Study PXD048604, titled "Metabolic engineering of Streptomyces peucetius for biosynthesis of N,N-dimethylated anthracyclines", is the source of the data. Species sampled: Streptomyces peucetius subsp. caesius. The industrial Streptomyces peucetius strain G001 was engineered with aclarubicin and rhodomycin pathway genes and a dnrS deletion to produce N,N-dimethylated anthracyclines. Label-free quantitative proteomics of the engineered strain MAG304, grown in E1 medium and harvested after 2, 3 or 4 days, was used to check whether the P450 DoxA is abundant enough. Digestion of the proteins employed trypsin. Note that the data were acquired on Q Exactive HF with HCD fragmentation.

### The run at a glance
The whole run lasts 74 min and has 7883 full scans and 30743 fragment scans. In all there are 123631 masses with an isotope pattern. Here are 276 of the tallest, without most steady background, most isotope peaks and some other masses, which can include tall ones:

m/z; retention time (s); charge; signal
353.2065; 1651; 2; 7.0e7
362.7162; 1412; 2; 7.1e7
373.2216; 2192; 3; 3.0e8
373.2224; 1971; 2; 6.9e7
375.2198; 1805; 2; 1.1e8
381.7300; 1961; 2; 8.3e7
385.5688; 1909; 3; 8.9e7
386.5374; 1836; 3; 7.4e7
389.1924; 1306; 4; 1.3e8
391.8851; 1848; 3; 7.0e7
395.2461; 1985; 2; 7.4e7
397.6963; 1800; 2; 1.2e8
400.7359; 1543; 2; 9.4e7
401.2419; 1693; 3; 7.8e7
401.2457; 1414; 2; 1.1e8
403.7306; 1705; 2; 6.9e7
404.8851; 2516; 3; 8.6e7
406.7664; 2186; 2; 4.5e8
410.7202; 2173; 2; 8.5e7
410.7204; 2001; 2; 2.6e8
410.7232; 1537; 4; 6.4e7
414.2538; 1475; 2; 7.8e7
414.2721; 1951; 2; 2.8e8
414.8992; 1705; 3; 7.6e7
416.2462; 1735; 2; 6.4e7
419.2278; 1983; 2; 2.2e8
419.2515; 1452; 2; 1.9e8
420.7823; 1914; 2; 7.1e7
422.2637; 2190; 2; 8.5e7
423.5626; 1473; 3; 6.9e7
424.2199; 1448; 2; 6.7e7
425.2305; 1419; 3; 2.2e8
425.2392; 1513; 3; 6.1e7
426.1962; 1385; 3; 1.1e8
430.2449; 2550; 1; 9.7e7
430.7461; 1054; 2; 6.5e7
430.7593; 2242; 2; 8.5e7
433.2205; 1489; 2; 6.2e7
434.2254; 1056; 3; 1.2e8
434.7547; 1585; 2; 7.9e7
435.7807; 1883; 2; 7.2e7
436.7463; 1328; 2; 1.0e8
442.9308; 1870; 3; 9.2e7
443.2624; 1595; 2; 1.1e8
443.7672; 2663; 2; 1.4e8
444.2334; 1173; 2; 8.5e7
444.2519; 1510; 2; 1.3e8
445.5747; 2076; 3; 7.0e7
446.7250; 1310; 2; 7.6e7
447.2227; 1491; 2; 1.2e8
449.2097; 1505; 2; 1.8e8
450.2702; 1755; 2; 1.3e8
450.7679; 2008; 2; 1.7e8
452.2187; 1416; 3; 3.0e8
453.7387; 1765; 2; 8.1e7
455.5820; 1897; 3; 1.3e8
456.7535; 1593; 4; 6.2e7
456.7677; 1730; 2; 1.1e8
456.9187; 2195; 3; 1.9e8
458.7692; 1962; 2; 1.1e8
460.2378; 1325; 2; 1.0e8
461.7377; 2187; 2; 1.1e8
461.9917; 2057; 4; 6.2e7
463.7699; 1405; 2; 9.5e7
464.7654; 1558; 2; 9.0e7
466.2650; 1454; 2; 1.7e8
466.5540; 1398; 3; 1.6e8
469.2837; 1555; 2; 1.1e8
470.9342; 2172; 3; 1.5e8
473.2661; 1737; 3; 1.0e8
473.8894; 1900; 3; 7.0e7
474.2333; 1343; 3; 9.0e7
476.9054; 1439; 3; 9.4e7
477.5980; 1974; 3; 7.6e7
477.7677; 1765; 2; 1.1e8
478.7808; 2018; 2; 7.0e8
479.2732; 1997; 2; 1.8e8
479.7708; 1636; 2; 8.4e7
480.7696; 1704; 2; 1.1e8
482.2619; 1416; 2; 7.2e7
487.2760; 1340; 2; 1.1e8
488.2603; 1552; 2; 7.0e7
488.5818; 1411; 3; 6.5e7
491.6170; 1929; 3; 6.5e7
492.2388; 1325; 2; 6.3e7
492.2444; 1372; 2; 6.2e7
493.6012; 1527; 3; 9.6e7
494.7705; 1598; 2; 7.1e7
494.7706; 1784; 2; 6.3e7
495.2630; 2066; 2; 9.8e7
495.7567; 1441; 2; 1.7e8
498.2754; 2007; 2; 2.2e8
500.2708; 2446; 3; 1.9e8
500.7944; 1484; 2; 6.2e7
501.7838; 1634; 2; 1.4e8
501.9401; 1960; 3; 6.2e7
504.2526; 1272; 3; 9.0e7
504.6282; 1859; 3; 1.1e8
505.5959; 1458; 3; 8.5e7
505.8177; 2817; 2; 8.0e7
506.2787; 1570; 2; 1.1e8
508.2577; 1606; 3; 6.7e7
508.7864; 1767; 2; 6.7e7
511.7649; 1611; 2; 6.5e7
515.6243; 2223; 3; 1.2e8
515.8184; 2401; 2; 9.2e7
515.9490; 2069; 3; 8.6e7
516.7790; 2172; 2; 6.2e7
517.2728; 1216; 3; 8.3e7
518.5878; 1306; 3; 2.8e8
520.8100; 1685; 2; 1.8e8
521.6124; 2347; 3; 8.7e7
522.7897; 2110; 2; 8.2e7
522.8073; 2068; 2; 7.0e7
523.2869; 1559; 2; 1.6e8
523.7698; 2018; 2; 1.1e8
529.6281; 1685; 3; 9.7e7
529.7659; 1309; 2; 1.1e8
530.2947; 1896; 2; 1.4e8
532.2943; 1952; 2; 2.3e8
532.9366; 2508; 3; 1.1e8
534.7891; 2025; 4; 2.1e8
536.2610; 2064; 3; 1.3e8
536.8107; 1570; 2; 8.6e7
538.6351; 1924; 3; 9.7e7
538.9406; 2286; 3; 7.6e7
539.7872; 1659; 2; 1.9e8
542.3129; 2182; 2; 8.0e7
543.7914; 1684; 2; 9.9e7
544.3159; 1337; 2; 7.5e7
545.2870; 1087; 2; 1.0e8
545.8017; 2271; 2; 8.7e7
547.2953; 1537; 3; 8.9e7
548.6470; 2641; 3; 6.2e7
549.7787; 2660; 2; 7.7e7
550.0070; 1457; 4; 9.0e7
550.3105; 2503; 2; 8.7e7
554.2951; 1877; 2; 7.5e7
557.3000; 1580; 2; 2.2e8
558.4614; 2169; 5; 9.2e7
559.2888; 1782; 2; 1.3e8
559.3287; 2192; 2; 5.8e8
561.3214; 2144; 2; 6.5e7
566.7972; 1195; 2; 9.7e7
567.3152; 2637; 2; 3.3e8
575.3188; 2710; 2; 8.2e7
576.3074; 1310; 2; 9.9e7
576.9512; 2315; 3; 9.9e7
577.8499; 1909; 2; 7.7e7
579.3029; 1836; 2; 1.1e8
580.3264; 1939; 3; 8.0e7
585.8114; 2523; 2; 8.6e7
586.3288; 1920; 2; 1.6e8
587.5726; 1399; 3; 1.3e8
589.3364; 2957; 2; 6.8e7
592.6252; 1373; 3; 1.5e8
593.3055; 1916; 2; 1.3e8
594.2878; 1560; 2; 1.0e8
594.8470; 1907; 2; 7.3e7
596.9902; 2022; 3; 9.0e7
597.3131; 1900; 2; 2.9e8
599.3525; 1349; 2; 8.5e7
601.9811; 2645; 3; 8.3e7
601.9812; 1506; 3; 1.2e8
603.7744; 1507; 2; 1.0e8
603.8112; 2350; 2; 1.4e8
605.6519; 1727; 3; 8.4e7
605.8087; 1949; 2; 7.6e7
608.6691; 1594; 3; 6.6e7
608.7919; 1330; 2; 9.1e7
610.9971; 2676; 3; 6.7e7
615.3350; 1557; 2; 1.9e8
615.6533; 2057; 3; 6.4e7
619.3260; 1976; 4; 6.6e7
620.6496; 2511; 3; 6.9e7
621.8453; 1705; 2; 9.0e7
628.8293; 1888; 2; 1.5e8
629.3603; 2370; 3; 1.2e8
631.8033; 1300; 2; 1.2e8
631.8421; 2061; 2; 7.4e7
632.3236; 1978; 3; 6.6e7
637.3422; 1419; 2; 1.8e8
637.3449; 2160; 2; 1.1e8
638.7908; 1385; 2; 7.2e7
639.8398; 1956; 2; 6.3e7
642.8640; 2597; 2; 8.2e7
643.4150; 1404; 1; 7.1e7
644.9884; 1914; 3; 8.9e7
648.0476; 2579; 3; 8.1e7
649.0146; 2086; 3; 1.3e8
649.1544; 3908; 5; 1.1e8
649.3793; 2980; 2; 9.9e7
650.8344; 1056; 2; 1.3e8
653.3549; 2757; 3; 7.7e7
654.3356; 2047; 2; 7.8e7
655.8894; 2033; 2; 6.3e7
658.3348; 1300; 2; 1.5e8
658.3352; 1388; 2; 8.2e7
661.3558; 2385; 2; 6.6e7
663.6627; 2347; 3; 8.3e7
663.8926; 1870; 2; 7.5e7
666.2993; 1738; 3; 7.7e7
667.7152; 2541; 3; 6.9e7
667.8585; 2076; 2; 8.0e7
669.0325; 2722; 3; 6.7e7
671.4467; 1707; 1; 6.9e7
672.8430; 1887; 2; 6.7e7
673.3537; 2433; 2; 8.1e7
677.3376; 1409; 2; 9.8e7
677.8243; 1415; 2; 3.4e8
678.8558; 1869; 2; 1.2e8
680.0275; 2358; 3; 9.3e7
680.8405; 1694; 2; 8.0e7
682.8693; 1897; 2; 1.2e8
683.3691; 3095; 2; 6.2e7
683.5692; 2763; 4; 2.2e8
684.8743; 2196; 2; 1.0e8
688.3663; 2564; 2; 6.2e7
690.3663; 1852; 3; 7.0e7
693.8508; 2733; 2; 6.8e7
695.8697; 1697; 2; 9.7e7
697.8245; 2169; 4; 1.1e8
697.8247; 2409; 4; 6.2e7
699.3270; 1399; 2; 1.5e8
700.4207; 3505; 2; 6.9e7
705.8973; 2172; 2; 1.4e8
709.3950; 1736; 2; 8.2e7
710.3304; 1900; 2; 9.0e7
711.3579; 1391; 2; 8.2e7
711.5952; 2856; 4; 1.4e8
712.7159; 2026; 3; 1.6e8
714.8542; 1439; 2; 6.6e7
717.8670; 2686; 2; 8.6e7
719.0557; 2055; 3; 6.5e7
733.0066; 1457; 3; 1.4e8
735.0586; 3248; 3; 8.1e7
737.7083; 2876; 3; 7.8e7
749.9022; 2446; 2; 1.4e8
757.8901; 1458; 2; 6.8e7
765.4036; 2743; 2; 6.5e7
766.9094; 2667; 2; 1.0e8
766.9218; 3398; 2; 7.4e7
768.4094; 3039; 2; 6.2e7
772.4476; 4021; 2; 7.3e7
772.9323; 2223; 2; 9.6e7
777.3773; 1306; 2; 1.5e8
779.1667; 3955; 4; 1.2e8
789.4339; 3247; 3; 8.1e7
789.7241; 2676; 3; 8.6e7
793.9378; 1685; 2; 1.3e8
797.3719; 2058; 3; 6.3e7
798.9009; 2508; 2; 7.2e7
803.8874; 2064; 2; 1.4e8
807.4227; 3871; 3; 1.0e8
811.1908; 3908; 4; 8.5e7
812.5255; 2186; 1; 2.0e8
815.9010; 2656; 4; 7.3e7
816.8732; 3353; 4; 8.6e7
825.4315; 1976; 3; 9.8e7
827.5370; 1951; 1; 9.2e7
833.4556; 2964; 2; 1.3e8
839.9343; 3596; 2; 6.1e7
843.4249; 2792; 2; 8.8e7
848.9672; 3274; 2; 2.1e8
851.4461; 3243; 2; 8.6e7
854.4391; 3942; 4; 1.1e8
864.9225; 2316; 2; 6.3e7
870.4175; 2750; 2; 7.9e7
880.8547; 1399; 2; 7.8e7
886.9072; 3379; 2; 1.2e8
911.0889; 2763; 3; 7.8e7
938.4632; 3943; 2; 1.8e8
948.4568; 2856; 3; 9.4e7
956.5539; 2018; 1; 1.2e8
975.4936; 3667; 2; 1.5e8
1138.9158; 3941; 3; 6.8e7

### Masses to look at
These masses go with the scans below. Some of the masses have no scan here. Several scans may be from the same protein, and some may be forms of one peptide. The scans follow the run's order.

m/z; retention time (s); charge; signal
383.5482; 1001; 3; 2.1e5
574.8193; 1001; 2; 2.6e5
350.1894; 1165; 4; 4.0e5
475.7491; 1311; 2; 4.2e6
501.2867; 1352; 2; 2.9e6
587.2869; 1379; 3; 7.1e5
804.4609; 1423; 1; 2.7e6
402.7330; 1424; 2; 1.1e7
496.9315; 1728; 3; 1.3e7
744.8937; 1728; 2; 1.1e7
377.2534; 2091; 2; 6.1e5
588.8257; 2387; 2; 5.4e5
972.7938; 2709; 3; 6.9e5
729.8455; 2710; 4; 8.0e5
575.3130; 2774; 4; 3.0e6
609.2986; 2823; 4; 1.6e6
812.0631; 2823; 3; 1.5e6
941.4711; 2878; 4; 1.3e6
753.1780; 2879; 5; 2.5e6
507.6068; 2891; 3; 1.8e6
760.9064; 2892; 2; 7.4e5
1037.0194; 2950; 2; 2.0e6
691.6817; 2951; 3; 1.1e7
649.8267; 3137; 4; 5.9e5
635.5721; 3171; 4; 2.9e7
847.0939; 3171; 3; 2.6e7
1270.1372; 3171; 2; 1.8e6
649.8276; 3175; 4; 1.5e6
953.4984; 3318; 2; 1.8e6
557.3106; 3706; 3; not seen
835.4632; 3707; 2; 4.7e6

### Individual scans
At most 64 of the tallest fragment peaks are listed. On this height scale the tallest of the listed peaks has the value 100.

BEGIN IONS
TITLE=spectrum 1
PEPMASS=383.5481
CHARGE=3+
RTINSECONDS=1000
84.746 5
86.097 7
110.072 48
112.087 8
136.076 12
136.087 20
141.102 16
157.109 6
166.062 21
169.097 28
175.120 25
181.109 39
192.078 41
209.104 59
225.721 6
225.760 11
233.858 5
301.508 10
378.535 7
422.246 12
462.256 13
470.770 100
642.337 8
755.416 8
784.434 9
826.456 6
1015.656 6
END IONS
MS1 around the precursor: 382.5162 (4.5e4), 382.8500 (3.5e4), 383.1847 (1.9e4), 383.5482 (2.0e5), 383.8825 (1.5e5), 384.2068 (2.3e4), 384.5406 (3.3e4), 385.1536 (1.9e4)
Peak identities:
175.120: y1
422.246: y7(2+)
470.770: y8(2+)
209.104: b2
157.109: y1-H2O
642.337: y5-NH3
755.416: y6-NH3
826.456: y7-NH3
462.256: y8-NH3(2+)
181.109: a2
141.102: int PA-CO
169.097: int PA
86.097: immonium L/I
110.072: immonium H
112.087: immonium R-NH3
Putative peptide: AHPALEQARR (80%)

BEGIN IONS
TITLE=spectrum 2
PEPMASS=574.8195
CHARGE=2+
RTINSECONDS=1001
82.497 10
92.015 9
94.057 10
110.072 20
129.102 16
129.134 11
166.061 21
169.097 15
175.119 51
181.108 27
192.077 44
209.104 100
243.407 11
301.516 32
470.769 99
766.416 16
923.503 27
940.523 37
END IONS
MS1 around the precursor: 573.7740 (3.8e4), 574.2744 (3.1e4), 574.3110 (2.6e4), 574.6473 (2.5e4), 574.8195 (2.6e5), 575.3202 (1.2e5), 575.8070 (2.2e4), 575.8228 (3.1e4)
Peak identities:
175.119: y1
940.523: y8
470.769: y8(2+)
209.104: b2
923.503: y8-NH3
181.108: a2
169.097: int PA
110.072: immonium H
Putative peptide: AHPALEQARR (60%)

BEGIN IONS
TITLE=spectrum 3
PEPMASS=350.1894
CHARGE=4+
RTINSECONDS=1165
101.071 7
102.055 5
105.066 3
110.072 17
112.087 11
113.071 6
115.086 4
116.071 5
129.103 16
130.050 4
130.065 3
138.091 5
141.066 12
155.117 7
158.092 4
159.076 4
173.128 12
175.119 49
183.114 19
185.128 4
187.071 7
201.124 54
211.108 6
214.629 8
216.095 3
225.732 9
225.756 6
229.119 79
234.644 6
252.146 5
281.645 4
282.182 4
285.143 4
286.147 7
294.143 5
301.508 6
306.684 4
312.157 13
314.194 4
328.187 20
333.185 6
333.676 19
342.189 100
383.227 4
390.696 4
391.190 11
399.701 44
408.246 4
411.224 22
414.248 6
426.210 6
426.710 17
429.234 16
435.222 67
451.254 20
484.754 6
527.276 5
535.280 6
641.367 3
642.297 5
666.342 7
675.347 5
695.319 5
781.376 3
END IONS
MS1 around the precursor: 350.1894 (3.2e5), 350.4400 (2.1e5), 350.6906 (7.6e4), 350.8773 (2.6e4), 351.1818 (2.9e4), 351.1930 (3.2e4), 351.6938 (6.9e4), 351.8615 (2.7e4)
Peak identities:
175.119: y1
234.644: y3(2+)
342.189: y5(2+)
399.701: y6(2+)
435.222: y7(2+)
484.754: y8(2+)
535.280: y9(2+)
229.119: b2
328.187: b3
429.234: b4
158.092: y1-NH3
314.194: y2-NH3
451.254: y3-NH3
666.342: y5-NH3
333.185: y5-H2O(2+)
333.676: y5-NH3(2+)
781.376: y6-NH3
390.696: y6-H2O(2+)
391.190: y6-NH3(2+)
426.210: y7-H2O(2+)
426.710: y7-NH3(2+)
211.108: b2-H2O
411.224: b4-H2O
201.124: a2
159.076: int AD-CO
187.071: int AD
101.071: immonium Q
102.055: immonium E
110.072: immonium H
112.087: immonium R-NH3
Putative peptide: VEVTVADSQHRR with an M+1 precursor (99%)

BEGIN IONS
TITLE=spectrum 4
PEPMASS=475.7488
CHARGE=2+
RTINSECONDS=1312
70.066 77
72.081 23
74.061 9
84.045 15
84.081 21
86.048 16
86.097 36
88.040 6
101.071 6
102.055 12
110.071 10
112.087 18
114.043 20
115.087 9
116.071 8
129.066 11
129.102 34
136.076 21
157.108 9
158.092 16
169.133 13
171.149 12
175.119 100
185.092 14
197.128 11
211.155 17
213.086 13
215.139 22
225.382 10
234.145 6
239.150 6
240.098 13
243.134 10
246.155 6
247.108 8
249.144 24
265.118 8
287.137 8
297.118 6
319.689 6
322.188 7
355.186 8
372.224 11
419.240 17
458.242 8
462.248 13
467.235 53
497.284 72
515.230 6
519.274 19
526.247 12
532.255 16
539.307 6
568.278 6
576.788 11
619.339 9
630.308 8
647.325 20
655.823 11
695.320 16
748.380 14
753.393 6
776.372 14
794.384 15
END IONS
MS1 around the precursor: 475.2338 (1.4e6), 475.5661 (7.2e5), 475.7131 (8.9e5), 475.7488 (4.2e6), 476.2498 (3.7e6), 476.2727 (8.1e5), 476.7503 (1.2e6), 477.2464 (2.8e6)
Peak identities:
175.119: y1
532.255: y4
695.320: y5
794.384: y6
419.240: b3
647.325: b5
776.372: b6
157.108: y1-H2O
158.092: y1-NH3
287.137: y2-NH3
515.230: y4-NH3
239.150: b2-NH3
630.308: b5-NH3
619.339: a5
748.380: a6
467.235: parent-NH3(2+)
70.066: immonium P
72.081: immonium V
84.045: immonium E-H2O
102.055: immonium E
112.087: immonium R-NH3
136.076: immonium Y
Putative peptide: RVYPMER (99%)

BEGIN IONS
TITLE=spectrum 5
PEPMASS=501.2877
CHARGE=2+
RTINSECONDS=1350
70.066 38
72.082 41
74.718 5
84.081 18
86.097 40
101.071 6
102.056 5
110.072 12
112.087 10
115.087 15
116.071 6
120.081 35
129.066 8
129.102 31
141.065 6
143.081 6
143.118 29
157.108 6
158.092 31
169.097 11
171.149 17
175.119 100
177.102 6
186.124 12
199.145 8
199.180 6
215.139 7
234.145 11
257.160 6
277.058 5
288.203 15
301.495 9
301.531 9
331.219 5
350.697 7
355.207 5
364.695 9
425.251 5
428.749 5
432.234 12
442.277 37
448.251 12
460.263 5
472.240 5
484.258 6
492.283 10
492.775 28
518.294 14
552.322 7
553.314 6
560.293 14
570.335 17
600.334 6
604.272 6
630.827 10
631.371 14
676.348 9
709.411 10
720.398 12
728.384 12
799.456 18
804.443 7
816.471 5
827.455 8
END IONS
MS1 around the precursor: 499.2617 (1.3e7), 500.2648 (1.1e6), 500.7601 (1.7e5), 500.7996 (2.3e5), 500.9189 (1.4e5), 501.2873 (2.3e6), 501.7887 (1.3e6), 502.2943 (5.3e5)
Peak identities:
175.119: y1
442.277: y4
570.335: y5
129.066: b2
432.234: b4
560.293: b5
728.384: b7
364.695: b7(2+)
827.455: b8
157.108: y1-H2O
158.092: y1-NH3
257.160: y2-NH3
425.251: y4-NH3
553.314: y5-NH3
709.411: y6-NH3
355.207: y6-NH3(2+)
101.071: a2
799.456: a8
492.283: parent-H2O(2+)
492.775: parent-NH3(2+)
169.097: int PA
70.066: immonium P
72.082: immonium V
112.087: immonium R-NH3
120.081: immonium F
Putative peptide: AGFRQPAVR (99%)

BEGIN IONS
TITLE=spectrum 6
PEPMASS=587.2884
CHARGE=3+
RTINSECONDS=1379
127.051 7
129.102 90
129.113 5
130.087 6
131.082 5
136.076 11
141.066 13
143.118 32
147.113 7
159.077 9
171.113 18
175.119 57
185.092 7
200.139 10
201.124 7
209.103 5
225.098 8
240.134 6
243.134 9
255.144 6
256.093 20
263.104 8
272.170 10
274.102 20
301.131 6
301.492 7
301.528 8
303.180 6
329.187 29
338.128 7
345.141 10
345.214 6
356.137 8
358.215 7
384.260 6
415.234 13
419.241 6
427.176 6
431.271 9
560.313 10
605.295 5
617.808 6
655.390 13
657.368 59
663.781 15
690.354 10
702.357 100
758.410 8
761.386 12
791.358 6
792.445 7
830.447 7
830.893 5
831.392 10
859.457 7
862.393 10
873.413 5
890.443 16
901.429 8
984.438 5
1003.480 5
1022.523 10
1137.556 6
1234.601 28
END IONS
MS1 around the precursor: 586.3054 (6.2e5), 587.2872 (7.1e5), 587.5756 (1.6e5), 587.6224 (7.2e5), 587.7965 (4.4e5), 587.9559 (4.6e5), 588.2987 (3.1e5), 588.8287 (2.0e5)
Peak identities:
175.119: y1
431.271: y3
560.313: y4
657.368: y5
329.187: y5(2+)
758.410: y6
859.457: y7
1022.523: y8
1137.556: y9
1234.601: y10
617.808: y10(2+)
830.893: y14(2+)
171.113: b2
605.295: b6-H2O
984.438: b9-H2O
143.118: a2
338.128: int MSH-H2O
356.137: int MSH
427.176: int AMSH
129.113: immonium R
136.076: immonium Y
831.392: y14(2+) isotope
Putative peptide: VAMSHPDYTTPEQKR (99%)
Protein: inositol-phosphate phosphatase (OGH68_30990, A0ABY6IFF4)

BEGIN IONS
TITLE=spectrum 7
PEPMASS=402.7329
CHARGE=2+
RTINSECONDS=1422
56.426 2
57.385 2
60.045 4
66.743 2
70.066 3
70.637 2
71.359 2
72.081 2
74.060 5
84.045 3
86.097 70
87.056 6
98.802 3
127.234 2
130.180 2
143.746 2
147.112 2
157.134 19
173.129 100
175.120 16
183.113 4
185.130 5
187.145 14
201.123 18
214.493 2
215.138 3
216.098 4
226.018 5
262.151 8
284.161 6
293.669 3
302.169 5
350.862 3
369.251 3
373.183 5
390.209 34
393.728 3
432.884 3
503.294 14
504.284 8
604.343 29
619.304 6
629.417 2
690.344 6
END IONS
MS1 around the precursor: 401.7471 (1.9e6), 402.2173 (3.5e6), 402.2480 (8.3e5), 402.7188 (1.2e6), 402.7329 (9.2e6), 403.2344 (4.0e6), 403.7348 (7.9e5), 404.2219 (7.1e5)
Peak identities:
175.120: y1
390.209: y3
503.294: y4
604.343: y5
201.123: b2
302.169: b3
373.183: y3-NH3
293.669: y5-H2O(2+)
183.113: b2-H2O
284.161: b3-H2O
60.045: a1
173.129: a2
393.728: parent-H2O(2+)
187.145: int LT-CO
215.138: int LT
216.098: int SQ
74.060: immonium T
84.045: immonium Q-NH3
86.097: immonium L/I
Putative peptide: SLTISQR (90%)
Protein: carbonic anhydrase (OGH68_09140, A0ABY6I4G2)

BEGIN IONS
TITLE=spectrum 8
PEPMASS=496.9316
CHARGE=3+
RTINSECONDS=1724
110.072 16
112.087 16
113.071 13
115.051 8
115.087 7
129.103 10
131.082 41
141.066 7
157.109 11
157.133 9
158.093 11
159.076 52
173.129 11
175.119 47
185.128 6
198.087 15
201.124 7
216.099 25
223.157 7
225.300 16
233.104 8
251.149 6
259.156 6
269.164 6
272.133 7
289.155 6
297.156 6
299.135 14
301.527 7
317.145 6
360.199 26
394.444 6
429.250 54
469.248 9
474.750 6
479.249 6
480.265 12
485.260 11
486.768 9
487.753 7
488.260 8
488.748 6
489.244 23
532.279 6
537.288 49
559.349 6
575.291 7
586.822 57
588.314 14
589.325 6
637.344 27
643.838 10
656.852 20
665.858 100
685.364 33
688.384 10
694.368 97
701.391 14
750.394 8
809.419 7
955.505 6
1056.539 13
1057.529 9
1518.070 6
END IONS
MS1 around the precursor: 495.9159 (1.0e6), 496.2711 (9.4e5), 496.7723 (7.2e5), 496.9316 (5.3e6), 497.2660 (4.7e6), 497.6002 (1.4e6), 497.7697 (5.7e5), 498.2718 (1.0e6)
Peak identities:
175.119: y1
360.199: y3
489.244: y4
588.314: y5
701.391: y6
429.250: y7(2+)
486.768: y8(2+)
537.288: y9(2+)
586.822: y10(2+)
637.344: y11(2+)
665.858: y12(2+)
694.368: y13(2+)
159.076: b2
216.099: b3
317.145: b4
157.109: y1-H2O
158.093: y1-NH3
272.133: y2-NH3
955.505: y8-NH3
1056.539: y9-NH3
656.852: y12-H2O(2+)
685.364: y13-H2O(2+)
141.066: b2-H2O
198.087: b3-H2O
299.135: b4-H2O
131.082: a2
115.051: int GG
173.129: int TV-CO
201.124: int TV
112.087: immonium R-NH3
Putative peptide: TGGTVTDRLVEANR (99%)
Protein: carbonic anhydrase (OGH68_09140, A0ABY6I4G2)

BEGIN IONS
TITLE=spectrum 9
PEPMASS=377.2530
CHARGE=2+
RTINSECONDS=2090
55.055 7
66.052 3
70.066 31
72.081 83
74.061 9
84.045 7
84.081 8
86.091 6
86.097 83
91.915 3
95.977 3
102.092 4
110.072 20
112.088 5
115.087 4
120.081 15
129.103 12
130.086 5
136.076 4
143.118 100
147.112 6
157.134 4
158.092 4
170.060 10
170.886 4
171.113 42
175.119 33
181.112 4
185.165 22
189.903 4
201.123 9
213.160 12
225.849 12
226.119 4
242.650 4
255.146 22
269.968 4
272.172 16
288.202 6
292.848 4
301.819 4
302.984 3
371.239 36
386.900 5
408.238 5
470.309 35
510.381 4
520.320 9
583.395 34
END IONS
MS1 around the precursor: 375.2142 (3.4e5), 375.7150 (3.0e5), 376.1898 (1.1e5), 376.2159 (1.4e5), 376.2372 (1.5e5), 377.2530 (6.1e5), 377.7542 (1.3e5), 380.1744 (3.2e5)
Peak identities:
175.119: y1
272.172: y2
371.239: y3
470.309: y4
583.395: y5
171.113: b2
158.092: y1-NH3
255.146: y2-NH3
143.118: a2
185.165: int VL-CO
213.160: int VL
70.066: immonium P
72.081: immonium V
86.097: immonium L/I
112.088: immonium R-NH3
Putative peptide: AVLVVPR (98%)

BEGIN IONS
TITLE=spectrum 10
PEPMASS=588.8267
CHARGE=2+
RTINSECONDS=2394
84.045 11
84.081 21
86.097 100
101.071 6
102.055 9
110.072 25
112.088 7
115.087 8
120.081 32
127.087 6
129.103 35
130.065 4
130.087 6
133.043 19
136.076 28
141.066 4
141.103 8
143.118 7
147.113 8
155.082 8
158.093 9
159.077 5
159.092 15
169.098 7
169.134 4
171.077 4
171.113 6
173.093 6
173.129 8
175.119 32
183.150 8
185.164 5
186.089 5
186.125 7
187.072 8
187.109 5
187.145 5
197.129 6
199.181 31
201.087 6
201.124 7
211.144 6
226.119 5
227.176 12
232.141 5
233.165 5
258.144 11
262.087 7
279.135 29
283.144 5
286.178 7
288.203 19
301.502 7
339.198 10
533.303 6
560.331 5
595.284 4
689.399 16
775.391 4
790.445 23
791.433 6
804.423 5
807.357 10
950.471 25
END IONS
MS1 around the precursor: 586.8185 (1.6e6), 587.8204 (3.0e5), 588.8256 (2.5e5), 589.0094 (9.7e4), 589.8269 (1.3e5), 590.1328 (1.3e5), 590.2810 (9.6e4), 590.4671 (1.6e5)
Peak identities:
175.119: y1
232.141: y2
533.303: y5
689.399: y7
790.445: y8
950.471: y9
227.176: b2
158.093: y1-NH3
199.181: a2
258.144: int TVG
86.097: immonium L/I
112.088: immonium R-NH3
133.043: immonium C(cam)
Putative peptide: LLC(cam)TVGSLTGR (99%)

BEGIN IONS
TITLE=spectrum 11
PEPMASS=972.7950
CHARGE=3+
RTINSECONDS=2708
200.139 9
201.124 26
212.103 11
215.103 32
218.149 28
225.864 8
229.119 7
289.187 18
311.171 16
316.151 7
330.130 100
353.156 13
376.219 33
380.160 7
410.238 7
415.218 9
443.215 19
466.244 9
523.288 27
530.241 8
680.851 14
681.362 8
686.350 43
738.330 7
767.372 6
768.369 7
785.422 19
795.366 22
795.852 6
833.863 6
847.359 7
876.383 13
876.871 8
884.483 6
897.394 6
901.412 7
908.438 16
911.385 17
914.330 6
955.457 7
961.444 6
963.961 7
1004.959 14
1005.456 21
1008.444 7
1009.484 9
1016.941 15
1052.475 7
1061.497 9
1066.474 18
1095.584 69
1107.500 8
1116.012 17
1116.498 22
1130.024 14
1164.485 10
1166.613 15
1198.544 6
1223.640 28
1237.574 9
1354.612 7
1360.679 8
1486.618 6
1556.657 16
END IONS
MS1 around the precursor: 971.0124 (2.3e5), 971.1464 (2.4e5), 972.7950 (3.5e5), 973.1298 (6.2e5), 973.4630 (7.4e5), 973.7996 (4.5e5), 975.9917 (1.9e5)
Peak identities:
218.149: y2
289.187: y3
376.219: y4
523.288: y5
686.350: y6
785.422: y7
884.483: y8
1095.584: y10
1166.613: y11
1223.640: y12
1360.679: y13
680.851: y13(2+)
1004.959: y19(2+)
1061.497: y20(2+)
1130.024: y21(2+)
1237.574: y23(2+)
215.103: b2
330.130: b3
443.215: b4
530.241: b5
795.366: b7
908.438: b8
1009.484: b9
1354.612: b12
1556.657: b14
847.359: b15(2+)
911.385: b17(2+)
1016.941: b19(2+)
1066.474: b20(2+)
1116.012: b21(2+)
200.139: y2-H2O
201.124: y2-NH3
1008.444: b19-NH3(2+)
1107.500: b21-NH3(2+)
415.218: a4
212.103: int PN
229.119: int DI
311.171: int PNV
316.151: int DIS
353.156: int SQH
410.238: int PNVV
1005.456: y19(2+) isotope
Putative peptide: DVDISQHITNC(cam)ASDHGAPNVVYFSAAK (99%)

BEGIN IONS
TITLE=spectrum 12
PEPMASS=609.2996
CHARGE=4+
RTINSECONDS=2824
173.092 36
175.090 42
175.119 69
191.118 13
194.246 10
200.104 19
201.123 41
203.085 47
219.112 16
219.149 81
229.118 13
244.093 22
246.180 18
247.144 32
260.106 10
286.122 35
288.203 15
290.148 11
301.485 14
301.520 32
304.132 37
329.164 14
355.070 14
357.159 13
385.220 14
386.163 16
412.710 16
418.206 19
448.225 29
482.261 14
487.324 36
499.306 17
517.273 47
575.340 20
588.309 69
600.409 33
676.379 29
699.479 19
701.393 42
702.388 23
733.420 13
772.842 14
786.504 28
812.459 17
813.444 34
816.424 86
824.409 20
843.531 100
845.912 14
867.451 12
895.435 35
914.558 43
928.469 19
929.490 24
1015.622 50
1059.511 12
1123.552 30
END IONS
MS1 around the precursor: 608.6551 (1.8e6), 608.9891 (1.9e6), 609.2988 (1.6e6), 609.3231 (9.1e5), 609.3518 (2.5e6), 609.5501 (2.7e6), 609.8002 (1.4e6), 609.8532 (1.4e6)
Peak identities:
175.119: y1
575.340: y5
676.379: y6
813.444: y7
928.469: y8
1059.511: y9
247.144: b2
517.273: b6
772.842: y13-NH3(2+)
219.149: a2
200.104: int AAG
244.093: int GAD
286.122: int TAM-H2O
304.132: int TAM
Putative peptide: VFAAGADIKEMQNMDHTAMVVR (90%)
Probable second peptide in the scan: LDRPPMNALDIAVQDR, charge 3, m/z 608.66; its peaks: b2 229.118, y2 290.148, b3 385.220, y3 418.206, y5 588.309, y6 701.393, y7 816.424, b7 824.409, b10 1123.552

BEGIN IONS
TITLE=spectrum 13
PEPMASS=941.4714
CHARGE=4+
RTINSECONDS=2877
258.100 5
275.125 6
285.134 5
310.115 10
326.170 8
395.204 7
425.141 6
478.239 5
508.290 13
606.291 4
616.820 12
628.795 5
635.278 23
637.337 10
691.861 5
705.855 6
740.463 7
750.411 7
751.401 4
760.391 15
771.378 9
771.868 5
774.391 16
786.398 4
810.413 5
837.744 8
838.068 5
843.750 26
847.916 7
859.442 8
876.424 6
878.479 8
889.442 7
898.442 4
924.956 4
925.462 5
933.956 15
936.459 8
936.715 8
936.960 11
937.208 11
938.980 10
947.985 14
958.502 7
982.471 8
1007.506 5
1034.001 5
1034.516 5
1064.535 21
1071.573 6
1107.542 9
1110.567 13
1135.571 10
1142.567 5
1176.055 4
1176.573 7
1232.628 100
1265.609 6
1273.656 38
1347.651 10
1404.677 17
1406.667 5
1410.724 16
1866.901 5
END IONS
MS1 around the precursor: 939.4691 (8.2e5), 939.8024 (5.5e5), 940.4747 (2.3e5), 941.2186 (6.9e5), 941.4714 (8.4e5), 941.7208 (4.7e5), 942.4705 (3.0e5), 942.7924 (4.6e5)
Peak identities:
395.204: y3
508.290: y4
637.337: y5
750.411: y6
878.479: y7
1007.506: y8
1064.535: y9
1135.571: y10
1232.628: y11
616.820: y11(2+)
1347.651: y12
1404.677: y13
771.378: y14(2+)
1866.901: y17
933.956: y17(2+)
1034.001: y19(2+)
1107.542: y20(2+)
1176.055: y21(2+)
478.239: b4
606.291: b5
859.442: b8
958.502: b9
1071.573: b10
1273.656: b12
1410.724: b13
705.855: b13(2+)
774.391: b14(2+)
847.916: b15(2+)
898.442: b16(2+)
947.985: b17(2+)
1110.567: b20(2+)
786.398: b21(3+)
843.750: b23(3+)
876.424: y16-H2O(2+)
924.956: y17-H2O(2+)
889.442: b16-H2O(2+)
938.980: b17-H2O(2+)
936.459: parent-H2O(4+)
936.715: parent-NH3(4+)
275.125: int HH
285.134: int HF
310.115: int DHG
326.170: int PLD
425.141: int DHGD
635.278: int PLDHGD
925.462: y17-H2O(2+) isotope
936.960: parent-NH3(4+) isotope
937.208: parent-NH3(4+) 2nd isotope
Putative peptide: ASYRQPGVVLSDHHFTVPLDHGDPAGEQIELYGR with an M+2 precursor (99%)

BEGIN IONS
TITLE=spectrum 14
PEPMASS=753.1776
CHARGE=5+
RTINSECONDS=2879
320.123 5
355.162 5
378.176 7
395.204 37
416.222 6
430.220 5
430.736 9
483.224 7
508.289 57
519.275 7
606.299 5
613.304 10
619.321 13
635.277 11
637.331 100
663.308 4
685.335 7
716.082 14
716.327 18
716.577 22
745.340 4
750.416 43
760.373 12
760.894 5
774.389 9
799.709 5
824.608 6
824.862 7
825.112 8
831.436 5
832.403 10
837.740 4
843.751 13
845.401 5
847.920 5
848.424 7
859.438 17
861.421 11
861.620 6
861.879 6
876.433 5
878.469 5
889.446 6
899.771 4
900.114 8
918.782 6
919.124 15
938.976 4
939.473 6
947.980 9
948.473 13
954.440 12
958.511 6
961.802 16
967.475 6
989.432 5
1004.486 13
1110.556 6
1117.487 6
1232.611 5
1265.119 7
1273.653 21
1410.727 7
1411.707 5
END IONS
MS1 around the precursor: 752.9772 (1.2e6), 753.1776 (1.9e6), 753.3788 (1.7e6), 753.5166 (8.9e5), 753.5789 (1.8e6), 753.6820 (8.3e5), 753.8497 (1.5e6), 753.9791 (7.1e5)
Peak identities:
395.204: y3
508.289: y4
637.331: y5
750.416: y6
878.469: y7
1232.611: y11
606.299: b5
760.373: b7
859.438: b8
430.220: b8(2+)
958.511: b9
1273.653: b12
1410.727: b13
774.389: b14(2+)
847.920: b15(2+)
947.980: b17(2+)
1110.556: b20(2+)
1265.119: b23(2+)
843.751: b23(3+)
899.771: b25(3+)
918.782: b26(3+)
961.802: b27(3+)
1004.486: b28(3+)
378.176: y3-NH3
619.321: y5-H2O
430.736: y7-H2O(2+)
876.433: y16-H2O(2+)
685.335: b6-H2O
889.446: b16-H2O(2+)
938.976: b17-H2O(2+)
939.473: b17-NH3(2+)
355.162: int PAGE
635.277: int PLDHGD
848.424: b15(2+) isotope
919.124: b26(3+) isotope
948.473: b17(2+) isotope
Putative peptide: ASYRQPGVVLSDHHFTVPLDHGDPAGEQIELYGR with an M+1 precursor (99%)

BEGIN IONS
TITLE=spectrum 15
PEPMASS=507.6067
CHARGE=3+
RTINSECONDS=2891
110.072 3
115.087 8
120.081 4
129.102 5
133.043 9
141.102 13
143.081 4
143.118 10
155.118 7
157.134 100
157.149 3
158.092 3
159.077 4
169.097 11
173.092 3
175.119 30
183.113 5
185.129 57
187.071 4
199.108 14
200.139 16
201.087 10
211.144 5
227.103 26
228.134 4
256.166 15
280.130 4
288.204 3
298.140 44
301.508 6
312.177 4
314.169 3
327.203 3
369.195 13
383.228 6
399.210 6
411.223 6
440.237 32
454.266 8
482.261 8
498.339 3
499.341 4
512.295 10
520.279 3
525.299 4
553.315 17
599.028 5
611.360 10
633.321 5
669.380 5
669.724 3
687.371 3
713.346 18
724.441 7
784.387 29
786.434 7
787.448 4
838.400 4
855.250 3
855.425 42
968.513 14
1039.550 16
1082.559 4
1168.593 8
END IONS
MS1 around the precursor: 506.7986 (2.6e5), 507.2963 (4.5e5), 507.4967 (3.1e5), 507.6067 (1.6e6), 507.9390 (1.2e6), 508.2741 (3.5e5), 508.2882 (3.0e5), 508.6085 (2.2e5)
Peak identities:
175.119: y1
312.177: y2
369.195: y3
440.237: y4
553.315: y5
713.346: y6
784.387: y7
855.425: y8
968.513: y9
1039.550: y10
520.279: y10(2+)
1168.593: y11
633.321: y12(2+)
185.129: b2
256.166: b3
482.261: b5
158.092: y1-NH3
838.400: y8-NH3
157.134: a2
454.266: a5
115.087: int AA-CO
141.102: int AP-CO
143.081: int AA
169.097: int AP
173.092: int EA-CO
199.108: int PE-CO
201.087: int EA
227.103: int PE
280.130: int APE-H2O
298.140: int APE
314.169: int EAL
327.203: int ALAA
411.223: int IAPE
110.072: immonium H
133.043: immonium C(cam)
Putative peptide: AIAPEALAAC(cam)IAGHR (99%)

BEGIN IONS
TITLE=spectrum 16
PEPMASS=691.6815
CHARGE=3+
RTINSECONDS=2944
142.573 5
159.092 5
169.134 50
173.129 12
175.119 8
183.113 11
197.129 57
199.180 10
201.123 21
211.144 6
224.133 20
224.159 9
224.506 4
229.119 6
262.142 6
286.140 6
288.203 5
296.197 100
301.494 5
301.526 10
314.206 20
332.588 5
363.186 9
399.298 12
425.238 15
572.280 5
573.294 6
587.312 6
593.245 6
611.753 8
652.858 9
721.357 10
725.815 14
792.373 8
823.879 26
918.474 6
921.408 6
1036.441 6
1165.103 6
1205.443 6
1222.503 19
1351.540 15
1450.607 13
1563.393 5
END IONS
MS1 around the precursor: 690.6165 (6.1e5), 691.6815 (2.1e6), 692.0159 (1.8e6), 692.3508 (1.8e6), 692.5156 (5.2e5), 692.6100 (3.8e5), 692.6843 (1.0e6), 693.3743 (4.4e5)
Peak identities:
262.142: y2
363.186: y3
593.245: y5
792.373: y7
921.408: y8
1036.441: y9
1222.503: y11
611.753: y11(2+)
1351.540: y12
1450.607: y13
725.815: y13(2+)
823.879: y15(2+)
201.123: b2
314.206: b3
183.113: b2-H2O
296.197: b3-H2O
173.129: a2
169.134: int PV-CO
197.129: int PV
211.144: int IP
229.119: int VE
286.140: int VEG
425.238: int PVVE
Putative peptide: LSLIPVVEGEDEAKDDTDK (99%)

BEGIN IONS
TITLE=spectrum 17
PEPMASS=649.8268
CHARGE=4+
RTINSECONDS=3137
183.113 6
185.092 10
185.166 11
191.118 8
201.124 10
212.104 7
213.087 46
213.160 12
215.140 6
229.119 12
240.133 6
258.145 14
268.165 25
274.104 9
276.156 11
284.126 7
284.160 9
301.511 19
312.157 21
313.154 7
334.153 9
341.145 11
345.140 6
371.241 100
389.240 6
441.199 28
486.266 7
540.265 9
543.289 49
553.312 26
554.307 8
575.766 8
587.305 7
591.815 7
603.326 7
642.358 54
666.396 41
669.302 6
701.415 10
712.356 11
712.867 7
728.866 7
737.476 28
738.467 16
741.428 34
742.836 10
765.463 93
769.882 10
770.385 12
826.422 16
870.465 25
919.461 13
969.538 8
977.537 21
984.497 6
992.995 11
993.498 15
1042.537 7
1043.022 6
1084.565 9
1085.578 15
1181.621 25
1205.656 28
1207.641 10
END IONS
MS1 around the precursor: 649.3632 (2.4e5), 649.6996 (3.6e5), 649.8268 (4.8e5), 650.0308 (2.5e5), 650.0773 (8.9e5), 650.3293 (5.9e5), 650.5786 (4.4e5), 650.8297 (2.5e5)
Peak identities:
276.156: y2
389.240: y3
701.415: y6
712.356: y12(2+)
769.882: y13(2+)
826.422: y14(2+)
919.461: y15(2+)
992.995: y16(2+)
1042.537: y17(2+)
345.140: b4
258.145: y2-H2O
993.498: y8-NH3
984.497: y16-NH3(2+)
212.104: b3-H2O
770.385: y13(2+) isotope
Putative peptide: ATGDPAVFWLDEGRAH(cam)DAQLIEK (25%); ATGDPAVFWLDEGRAHD(cam)AQLIEK (5%); ATGDPAVFWLDE(cam)GRAHDAQLIEK (5%)

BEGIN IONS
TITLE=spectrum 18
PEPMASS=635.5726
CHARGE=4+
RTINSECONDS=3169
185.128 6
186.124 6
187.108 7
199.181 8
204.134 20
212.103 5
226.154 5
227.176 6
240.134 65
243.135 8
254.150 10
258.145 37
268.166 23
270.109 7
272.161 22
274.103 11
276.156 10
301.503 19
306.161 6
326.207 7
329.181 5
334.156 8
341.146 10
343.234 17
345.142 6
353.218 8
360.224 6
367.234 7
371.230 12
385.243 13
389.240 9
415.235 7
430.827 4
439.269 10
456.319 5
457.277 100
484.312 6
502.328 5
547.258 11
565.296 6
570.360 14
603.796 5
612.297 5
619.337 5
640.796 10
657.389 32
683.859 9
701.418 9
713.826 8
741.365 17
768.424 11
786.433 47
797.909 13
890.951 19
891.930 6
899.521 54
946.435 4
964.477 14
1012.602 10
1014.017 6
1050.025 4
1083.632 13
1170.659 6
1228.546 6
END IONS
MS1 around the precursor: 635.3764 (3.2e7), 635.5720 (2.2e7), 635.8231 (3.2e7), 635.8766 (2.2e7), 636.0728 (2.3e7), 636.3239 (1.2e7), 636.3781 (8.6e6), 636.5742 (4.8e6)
Peak identities:
276.156: y2
389.240: y3
502.328: y4
701.418: y6
619.337: y11(2+)
683.859: y12(2+)
741.365: y13(2+)
797.909: y14(2+)
890.951: y15(2+)
964.477: y16(2+)
1014.017: y17(2+)
345.142: b4
612.297: b7
258.145: y2-H2O
371.230: y3-H2O
484.312: y4-H2O
212.103: b3-H2O
946.435: b18-H2O(2+)
268.166: int PAV
270.109: int GDP
274.103: int TGD
341.146: int GDPA
415.235: int PAVF
Putative peptide: ATGDPAVFWLDEGRAHDAQLIEK (99%)
Probable second peptide in the scan: VSALLESLPGVGK, charge 2, m/z 635.38; its peaks: b2 187.108, y2 204.134, y4 360.224, y5 457.277, y6 570.360, y7 657.389, y8 786.433, y9 899.521, y10 1012.602, y11 1083.632

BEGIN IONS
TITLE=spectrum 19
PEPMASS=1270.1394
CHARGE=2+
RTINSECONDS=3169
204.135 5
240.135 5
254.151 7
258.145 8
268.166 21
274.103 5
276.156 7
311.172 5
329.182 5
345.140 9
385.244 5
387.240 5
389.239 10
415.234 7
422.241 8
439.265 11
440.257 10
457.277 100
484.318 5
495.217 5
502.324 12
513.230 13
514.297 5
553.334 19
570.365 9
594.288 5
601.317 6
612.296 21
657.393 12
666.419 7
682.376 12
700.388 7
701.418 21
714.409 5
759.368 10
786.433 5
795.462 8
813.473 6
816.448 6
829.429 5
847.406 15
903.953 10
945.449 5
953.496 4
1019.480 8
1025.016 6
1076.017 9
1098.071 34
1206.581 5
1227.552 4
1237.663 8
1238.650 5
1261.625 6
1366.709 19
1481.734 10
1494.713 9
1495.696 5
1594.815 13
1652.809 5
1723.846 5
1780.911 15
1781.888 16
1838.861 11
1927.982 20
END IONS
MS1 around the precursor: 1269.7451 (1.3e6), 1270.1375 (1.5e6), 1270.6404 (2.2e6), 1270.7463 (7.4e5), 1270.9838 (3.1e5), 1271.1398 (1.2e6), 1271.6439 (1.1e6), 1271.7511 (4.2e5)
The same neutral mass as scan 18, in a different charge state and at about the same time. The peaks in common include scan 18's b4, b7, y2, y3, y4 and y6.
Peak identities:
276.156: y2
389.239: y3
502.324: y4
701.418: y6
816.448: y7
953.496: y8
1237.663: y11
1366.709: y12
1481.734: y13
1594.815: y14
1780.911: y15
1927.982: y16
1098.071: y19(2+)
345.140: b4
513.230: b6
612.296: b7
759.368: b8
945.449: b9
1723.846: b16
1838.861: b17
1019.480: b19(2+)
1076.017: b20(2+)
258.145: y2-H2O
484.318: y4-H2O
495.217: b6-H2O
594.288: b7-H2O
1261.625: parent-NH3(2+)
268.166: int PAV
274.103: int TGD
415.234: int PAVF
601.317: int PAVFW
Putative peptide: ATGDPAVFWLDEGRAHDAQLIEK (99%)

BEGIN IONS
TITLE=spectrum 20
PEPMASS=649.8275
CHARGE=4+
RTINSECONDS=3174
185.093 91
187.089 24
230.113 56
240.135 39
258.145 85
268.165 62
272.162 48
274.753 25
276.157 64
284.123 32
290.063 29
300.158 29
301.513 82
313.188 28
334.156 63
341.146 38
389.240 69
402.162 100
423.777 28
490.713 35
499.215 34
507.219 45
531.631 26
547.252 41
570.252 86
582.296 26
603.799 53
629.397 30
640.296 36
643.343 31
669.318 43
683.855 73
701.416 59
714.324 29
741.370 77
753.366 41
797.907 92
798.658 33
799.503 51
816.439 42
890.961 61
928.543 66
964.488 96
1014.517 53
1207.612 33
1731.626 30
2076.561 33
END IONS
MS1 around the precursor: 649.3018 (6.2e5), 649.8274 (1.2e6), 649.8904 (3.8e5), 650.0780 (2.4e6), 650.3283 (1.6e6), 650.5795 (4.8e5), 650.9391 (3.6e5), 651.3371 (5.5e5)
Relative to scan 19, the neutral mass is about 57.02 Da heavier. The peaks in common include that scan's y2, y3, y6 and y7. Shifted by that mass: scan 19's b4 to 402.162, b6 to 570.252, b7 to 669.318.
Peak identities:
276.157: y2
389.240: y3
701.416: y6
816.439: y7
683.855: y12(2+)
741.370: y13(2+)
797.907: y14(2+)
890.961: y15(2+)
964.488: y16(2+)
230.113: b2
402.162: b4
499.215: b5
570.252: b6
669.318: b7
258.145: y2-H2O
268.165: int PAV
284.123: int DPA
313.188: int AQL
334.156: int FW
341.146: int GDPA
Putative peptide: (cam)-ATGDPAVFWLDEGRAHDAQLIEK (70%)

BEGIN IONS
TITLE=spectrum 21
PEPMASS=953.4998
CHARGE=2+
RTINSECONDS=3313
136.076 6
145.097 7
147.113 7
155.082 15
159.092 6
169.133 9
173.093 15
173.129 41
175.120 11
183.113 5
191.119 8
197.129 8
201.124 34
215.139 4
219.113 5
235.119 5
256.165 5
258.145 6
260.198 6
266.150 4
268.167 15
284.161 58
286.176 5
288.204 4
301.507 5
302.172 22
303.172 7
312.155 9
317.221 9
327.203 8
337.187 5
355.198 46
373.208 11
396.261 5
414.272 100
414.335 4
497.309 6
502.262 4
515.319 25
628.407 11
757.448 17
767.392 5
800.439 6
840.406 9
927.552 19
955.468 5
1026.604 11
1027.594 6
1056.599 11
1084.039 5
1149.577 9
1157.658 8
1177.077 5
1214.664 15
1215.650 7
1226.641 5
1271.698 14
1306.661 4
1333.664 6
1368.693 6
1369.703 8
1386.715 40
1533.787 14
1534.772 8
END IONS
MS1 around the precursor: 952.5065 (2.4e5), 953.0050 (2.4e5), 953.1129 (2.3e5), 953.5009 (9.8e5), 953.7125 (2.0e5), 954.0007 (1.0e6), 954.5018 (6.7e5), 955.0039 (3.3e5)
Peak identities:
147.113: y1
260.198: y2
317.221: y3
414.272: y4
515.319: y5
628.407: y6
757.448: y7
927.552: y9
1056.599: y10
1157.658: y11
1214.664: y12
1271.698: y13
1386.715: y14
1533.787: y15
767.392: y15(2+)
201.124: b2
302.172: b3
373.208: b4
396.261: y4-H2O
497.309: y5-H2O
1368.693: y14-H2O
1369.703: y14-NH3
183.113: b2-H2O
284.161: b3-H2O
355.198: b4-H2O
502.262: b5-H2O
173.129: a2
145.097: int TA-CO
155.082: int PG
173.093: int TA
191.119: int AF-CO
197.129: int LT-H2O
215.139: int LT
219.113: int AF
268.167: int PGL
286.176: int LTA
Putative peptide: SLTAFN(deam)GGTEGIELTPGLK (99%)

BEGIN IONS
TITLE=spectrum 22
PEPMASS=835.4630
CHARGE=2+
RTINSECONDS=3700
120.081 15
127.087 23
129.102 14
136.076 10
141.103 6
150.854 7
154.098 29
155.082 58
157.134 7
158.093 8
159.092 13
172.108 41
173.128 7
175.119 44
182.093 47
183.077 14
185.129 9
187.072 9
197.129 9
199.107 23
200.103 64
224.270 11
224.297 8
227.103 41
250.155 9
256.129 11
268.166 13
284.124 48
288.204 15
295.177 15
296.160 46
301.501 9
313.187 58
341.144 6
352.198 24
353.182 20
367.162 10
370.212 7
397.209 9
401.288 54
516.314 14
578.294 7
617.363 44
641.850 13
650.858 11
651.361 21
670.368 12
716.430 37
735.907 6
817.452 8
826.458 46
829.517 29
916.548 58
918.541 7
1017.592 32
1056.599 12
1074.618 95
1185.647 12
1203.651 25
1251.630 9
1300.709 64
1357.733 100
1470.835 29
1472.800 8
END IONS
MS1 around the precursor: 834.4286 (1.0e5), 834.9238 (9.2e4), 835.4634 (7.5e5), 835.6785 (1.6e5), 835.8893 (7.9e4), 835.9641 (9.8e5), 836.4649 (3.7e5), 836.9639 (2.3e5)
Peak identities:
175.119: y1
288.204: y2
401.288: y3
516.314: y4
617.363: y5
716.430: y6
829.517: y7
916.548: y8
1017.592: y9
1074.618: y10
1203.651: y11
1300.709: y12
650.858: y12(2+)
1357.733: y13
1470.835: y14
735.907: y14(2+)
200.103: b2
313.187: b3
370.212: b4
158.093: y1-NH3
1056.599: y10-H2O
1185.647: y11-H2O
641.850: y12-H2O(2+)
670.368: y13-H2O(2+)
182.093: b2-H2O
183.077: b2-NH3
295.177: b3-H2O
296.160: b3-NH3
352.198: b4-H2O
353.182: b4-NH3
578.294: b6-H2O
1251.630: b13-H2O
172.108: a2
826.458: parent-H2O(2+)
127.087: int GP-CO
155.082: int GP
157.134: int AL-CO
185.129: int AL
187.072: int EG
199.107: int PE-CO
227.103: int PE
268.166: int LGP
284.124: int GPE
341.144: int GPEG
397.209: int LGPE
Putative peptide: QALGPEGTSLVTDILR (99%)

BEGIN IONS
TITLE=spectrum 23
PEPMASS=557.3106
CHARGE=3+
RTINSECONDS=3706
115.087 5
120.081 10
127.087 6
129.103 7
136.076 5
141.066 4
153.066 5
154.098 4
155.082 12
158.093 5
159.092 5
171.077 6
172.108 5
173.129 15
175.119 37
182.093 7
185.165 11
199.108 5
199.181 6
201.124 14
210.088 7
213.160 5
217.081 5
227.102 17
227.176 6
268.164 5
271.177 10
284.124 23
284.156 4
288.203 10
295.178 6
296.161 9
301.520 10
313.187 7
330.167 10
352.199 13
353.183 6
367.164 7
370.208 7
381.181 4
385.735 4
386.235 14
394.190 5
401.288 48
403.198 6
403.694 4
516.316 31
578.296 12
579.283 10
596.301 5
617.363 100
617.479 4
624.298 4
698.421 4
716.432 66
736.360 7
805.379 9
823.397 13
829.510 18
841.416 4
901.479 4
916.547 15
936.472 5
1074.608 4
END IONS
Same neutral mass as scan 22, at another charge and at about the same time. Shared peaks include scan 22's y2, y3, y4, y5, y6, y7, y8 and y10.
Peak identities:
175.119: y1
288.203: y2
401.288: y3
516.316: y4
617.363: y5
716.432: y6
829.510: y7
916.547: y8
1074.608: y10
313.187: b3
370.208: b4
596.301: b6
841.416: b9
158.093: y1-NH3
271.177: y2-NH3
698.421: y6-H2O
182.093: b2-H2O
295.178: b3-H2O
296.161: b3-NH3
352.199: b4-H2O
353.183: b4-NH3
578.296: b6-H2O
579.283: b6-NH3
736.360: b8-H2O
823.397: b9-H2O
936.472: b10-H2O
172.108: a2
127.087: int GP-CO
155.082: int GP
173.129: int SL-CO
185.165: int LV-CO
199.108: int PE-CO
199.181: int IL-CO
201.124: int SL
213.160: int LV
217.081: int TD
227.102: int PE
227.176: int IL
268.164: int LGP
284.124: int GPE
330.167: int TDI
Putative peptide: QALGPEGTSLVTDILR (99%)

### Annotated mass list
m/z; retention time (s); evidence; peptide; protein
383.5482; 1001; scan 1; AHPALEQARR (uncertain); -
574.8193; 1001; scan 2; AHPALEQARR (uncertain); -
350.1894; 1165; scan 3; VEVTVADSQHRR with an M+1 precursor; -
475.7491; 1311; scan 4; RVYPMER; -
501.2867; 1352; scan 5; AGFRQPAVR; -
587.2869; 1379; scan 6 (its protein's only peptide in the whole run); VAMSHPDYTTPEQKR; inositol-phosphate phosphatase (A0ABY6IFF4) (rests on one peptide)
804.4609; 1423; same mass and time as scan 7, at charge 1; SLTISQR; carbonic anhydrase (A0ABY6I4G2)
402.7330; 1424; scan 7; SLTISQR; carbonic anhydrase (A0ABY6I4G2)
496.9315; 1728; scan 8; TGGTVTDRLVEANR; carbonic anhydrase (A0ABY6I4G2)
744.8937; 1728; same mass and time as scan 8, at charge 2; TGGTVTDRLVEANR; carbonic anhydrase (A0ABY6I4G2)
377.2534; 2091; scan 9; AVLVVPR; -
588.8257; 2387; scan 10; LLC(cam)TVGSLTGR; -
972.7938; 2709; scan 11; DVDISQHITNC(cam)ASDHGAPNVVYFSAAK; -
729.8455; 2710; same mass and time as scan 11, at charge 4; DVDISQHITNC(cam)ASDHGAPNVVYFSAAK; -
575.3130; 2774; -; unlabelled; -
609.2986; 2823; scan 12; VFAAGADIKEMQNMDHTAMVVR; -
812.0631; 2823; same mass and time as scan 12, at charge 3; VFAAGADIKEMQNMDHTAMVVR; -
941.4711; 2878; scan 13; ASYRQPGVVLSDHHFTVPLDHGDPAGEQIELYGR with an M+2 precursor; -
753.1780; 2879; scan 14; ASYRQPGVVLSDHHFTVPLDHGDPAGEQIELYGR with an M+1 precursor; -
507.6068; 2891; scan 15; AIAPEALAAC(cam)IAGHR; -
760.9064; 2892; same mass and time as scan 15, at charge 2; AIAPEALAAC(cam)IAGHR; -
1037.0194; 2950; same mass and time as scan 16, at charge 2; LSLIPVVEGEDEAKDDTDK; -
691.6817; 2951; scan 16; LSLIPVVEGEDEAKDDTDK; -
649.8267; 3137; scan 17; ATGDPAVFWLDEGRAH(cam)DAQLIEK (only a guess); -
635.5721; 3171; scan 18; ATGDPAVFWLDEGRAHDAQLIEK; -
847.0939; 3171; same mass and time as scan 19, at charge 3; ATGDPAVFWLDEGRAHDAQLIEK; -
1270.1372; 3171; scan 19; ATGDPAVFWLDEGRAHDAQLIEK; -
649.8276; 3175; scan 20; (cam)-ATGDPAVFWLDEGRAHDAQLIEK (uncertain); -
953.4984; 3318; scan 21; SLTAFN(deam)GGTEGIELTPGLK; -
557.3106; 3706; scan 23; QALGPEGTSLVTDILR; -
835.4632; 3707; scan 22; QALGPEGTSLVTDILR; -

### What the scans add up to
- Scans 7 and 8: 2 peptides of carbonic anhydrase (OGH68_09140, A0ABY6I4G2). These scans cover residues 15-28 and 87-93 of its 181 residues.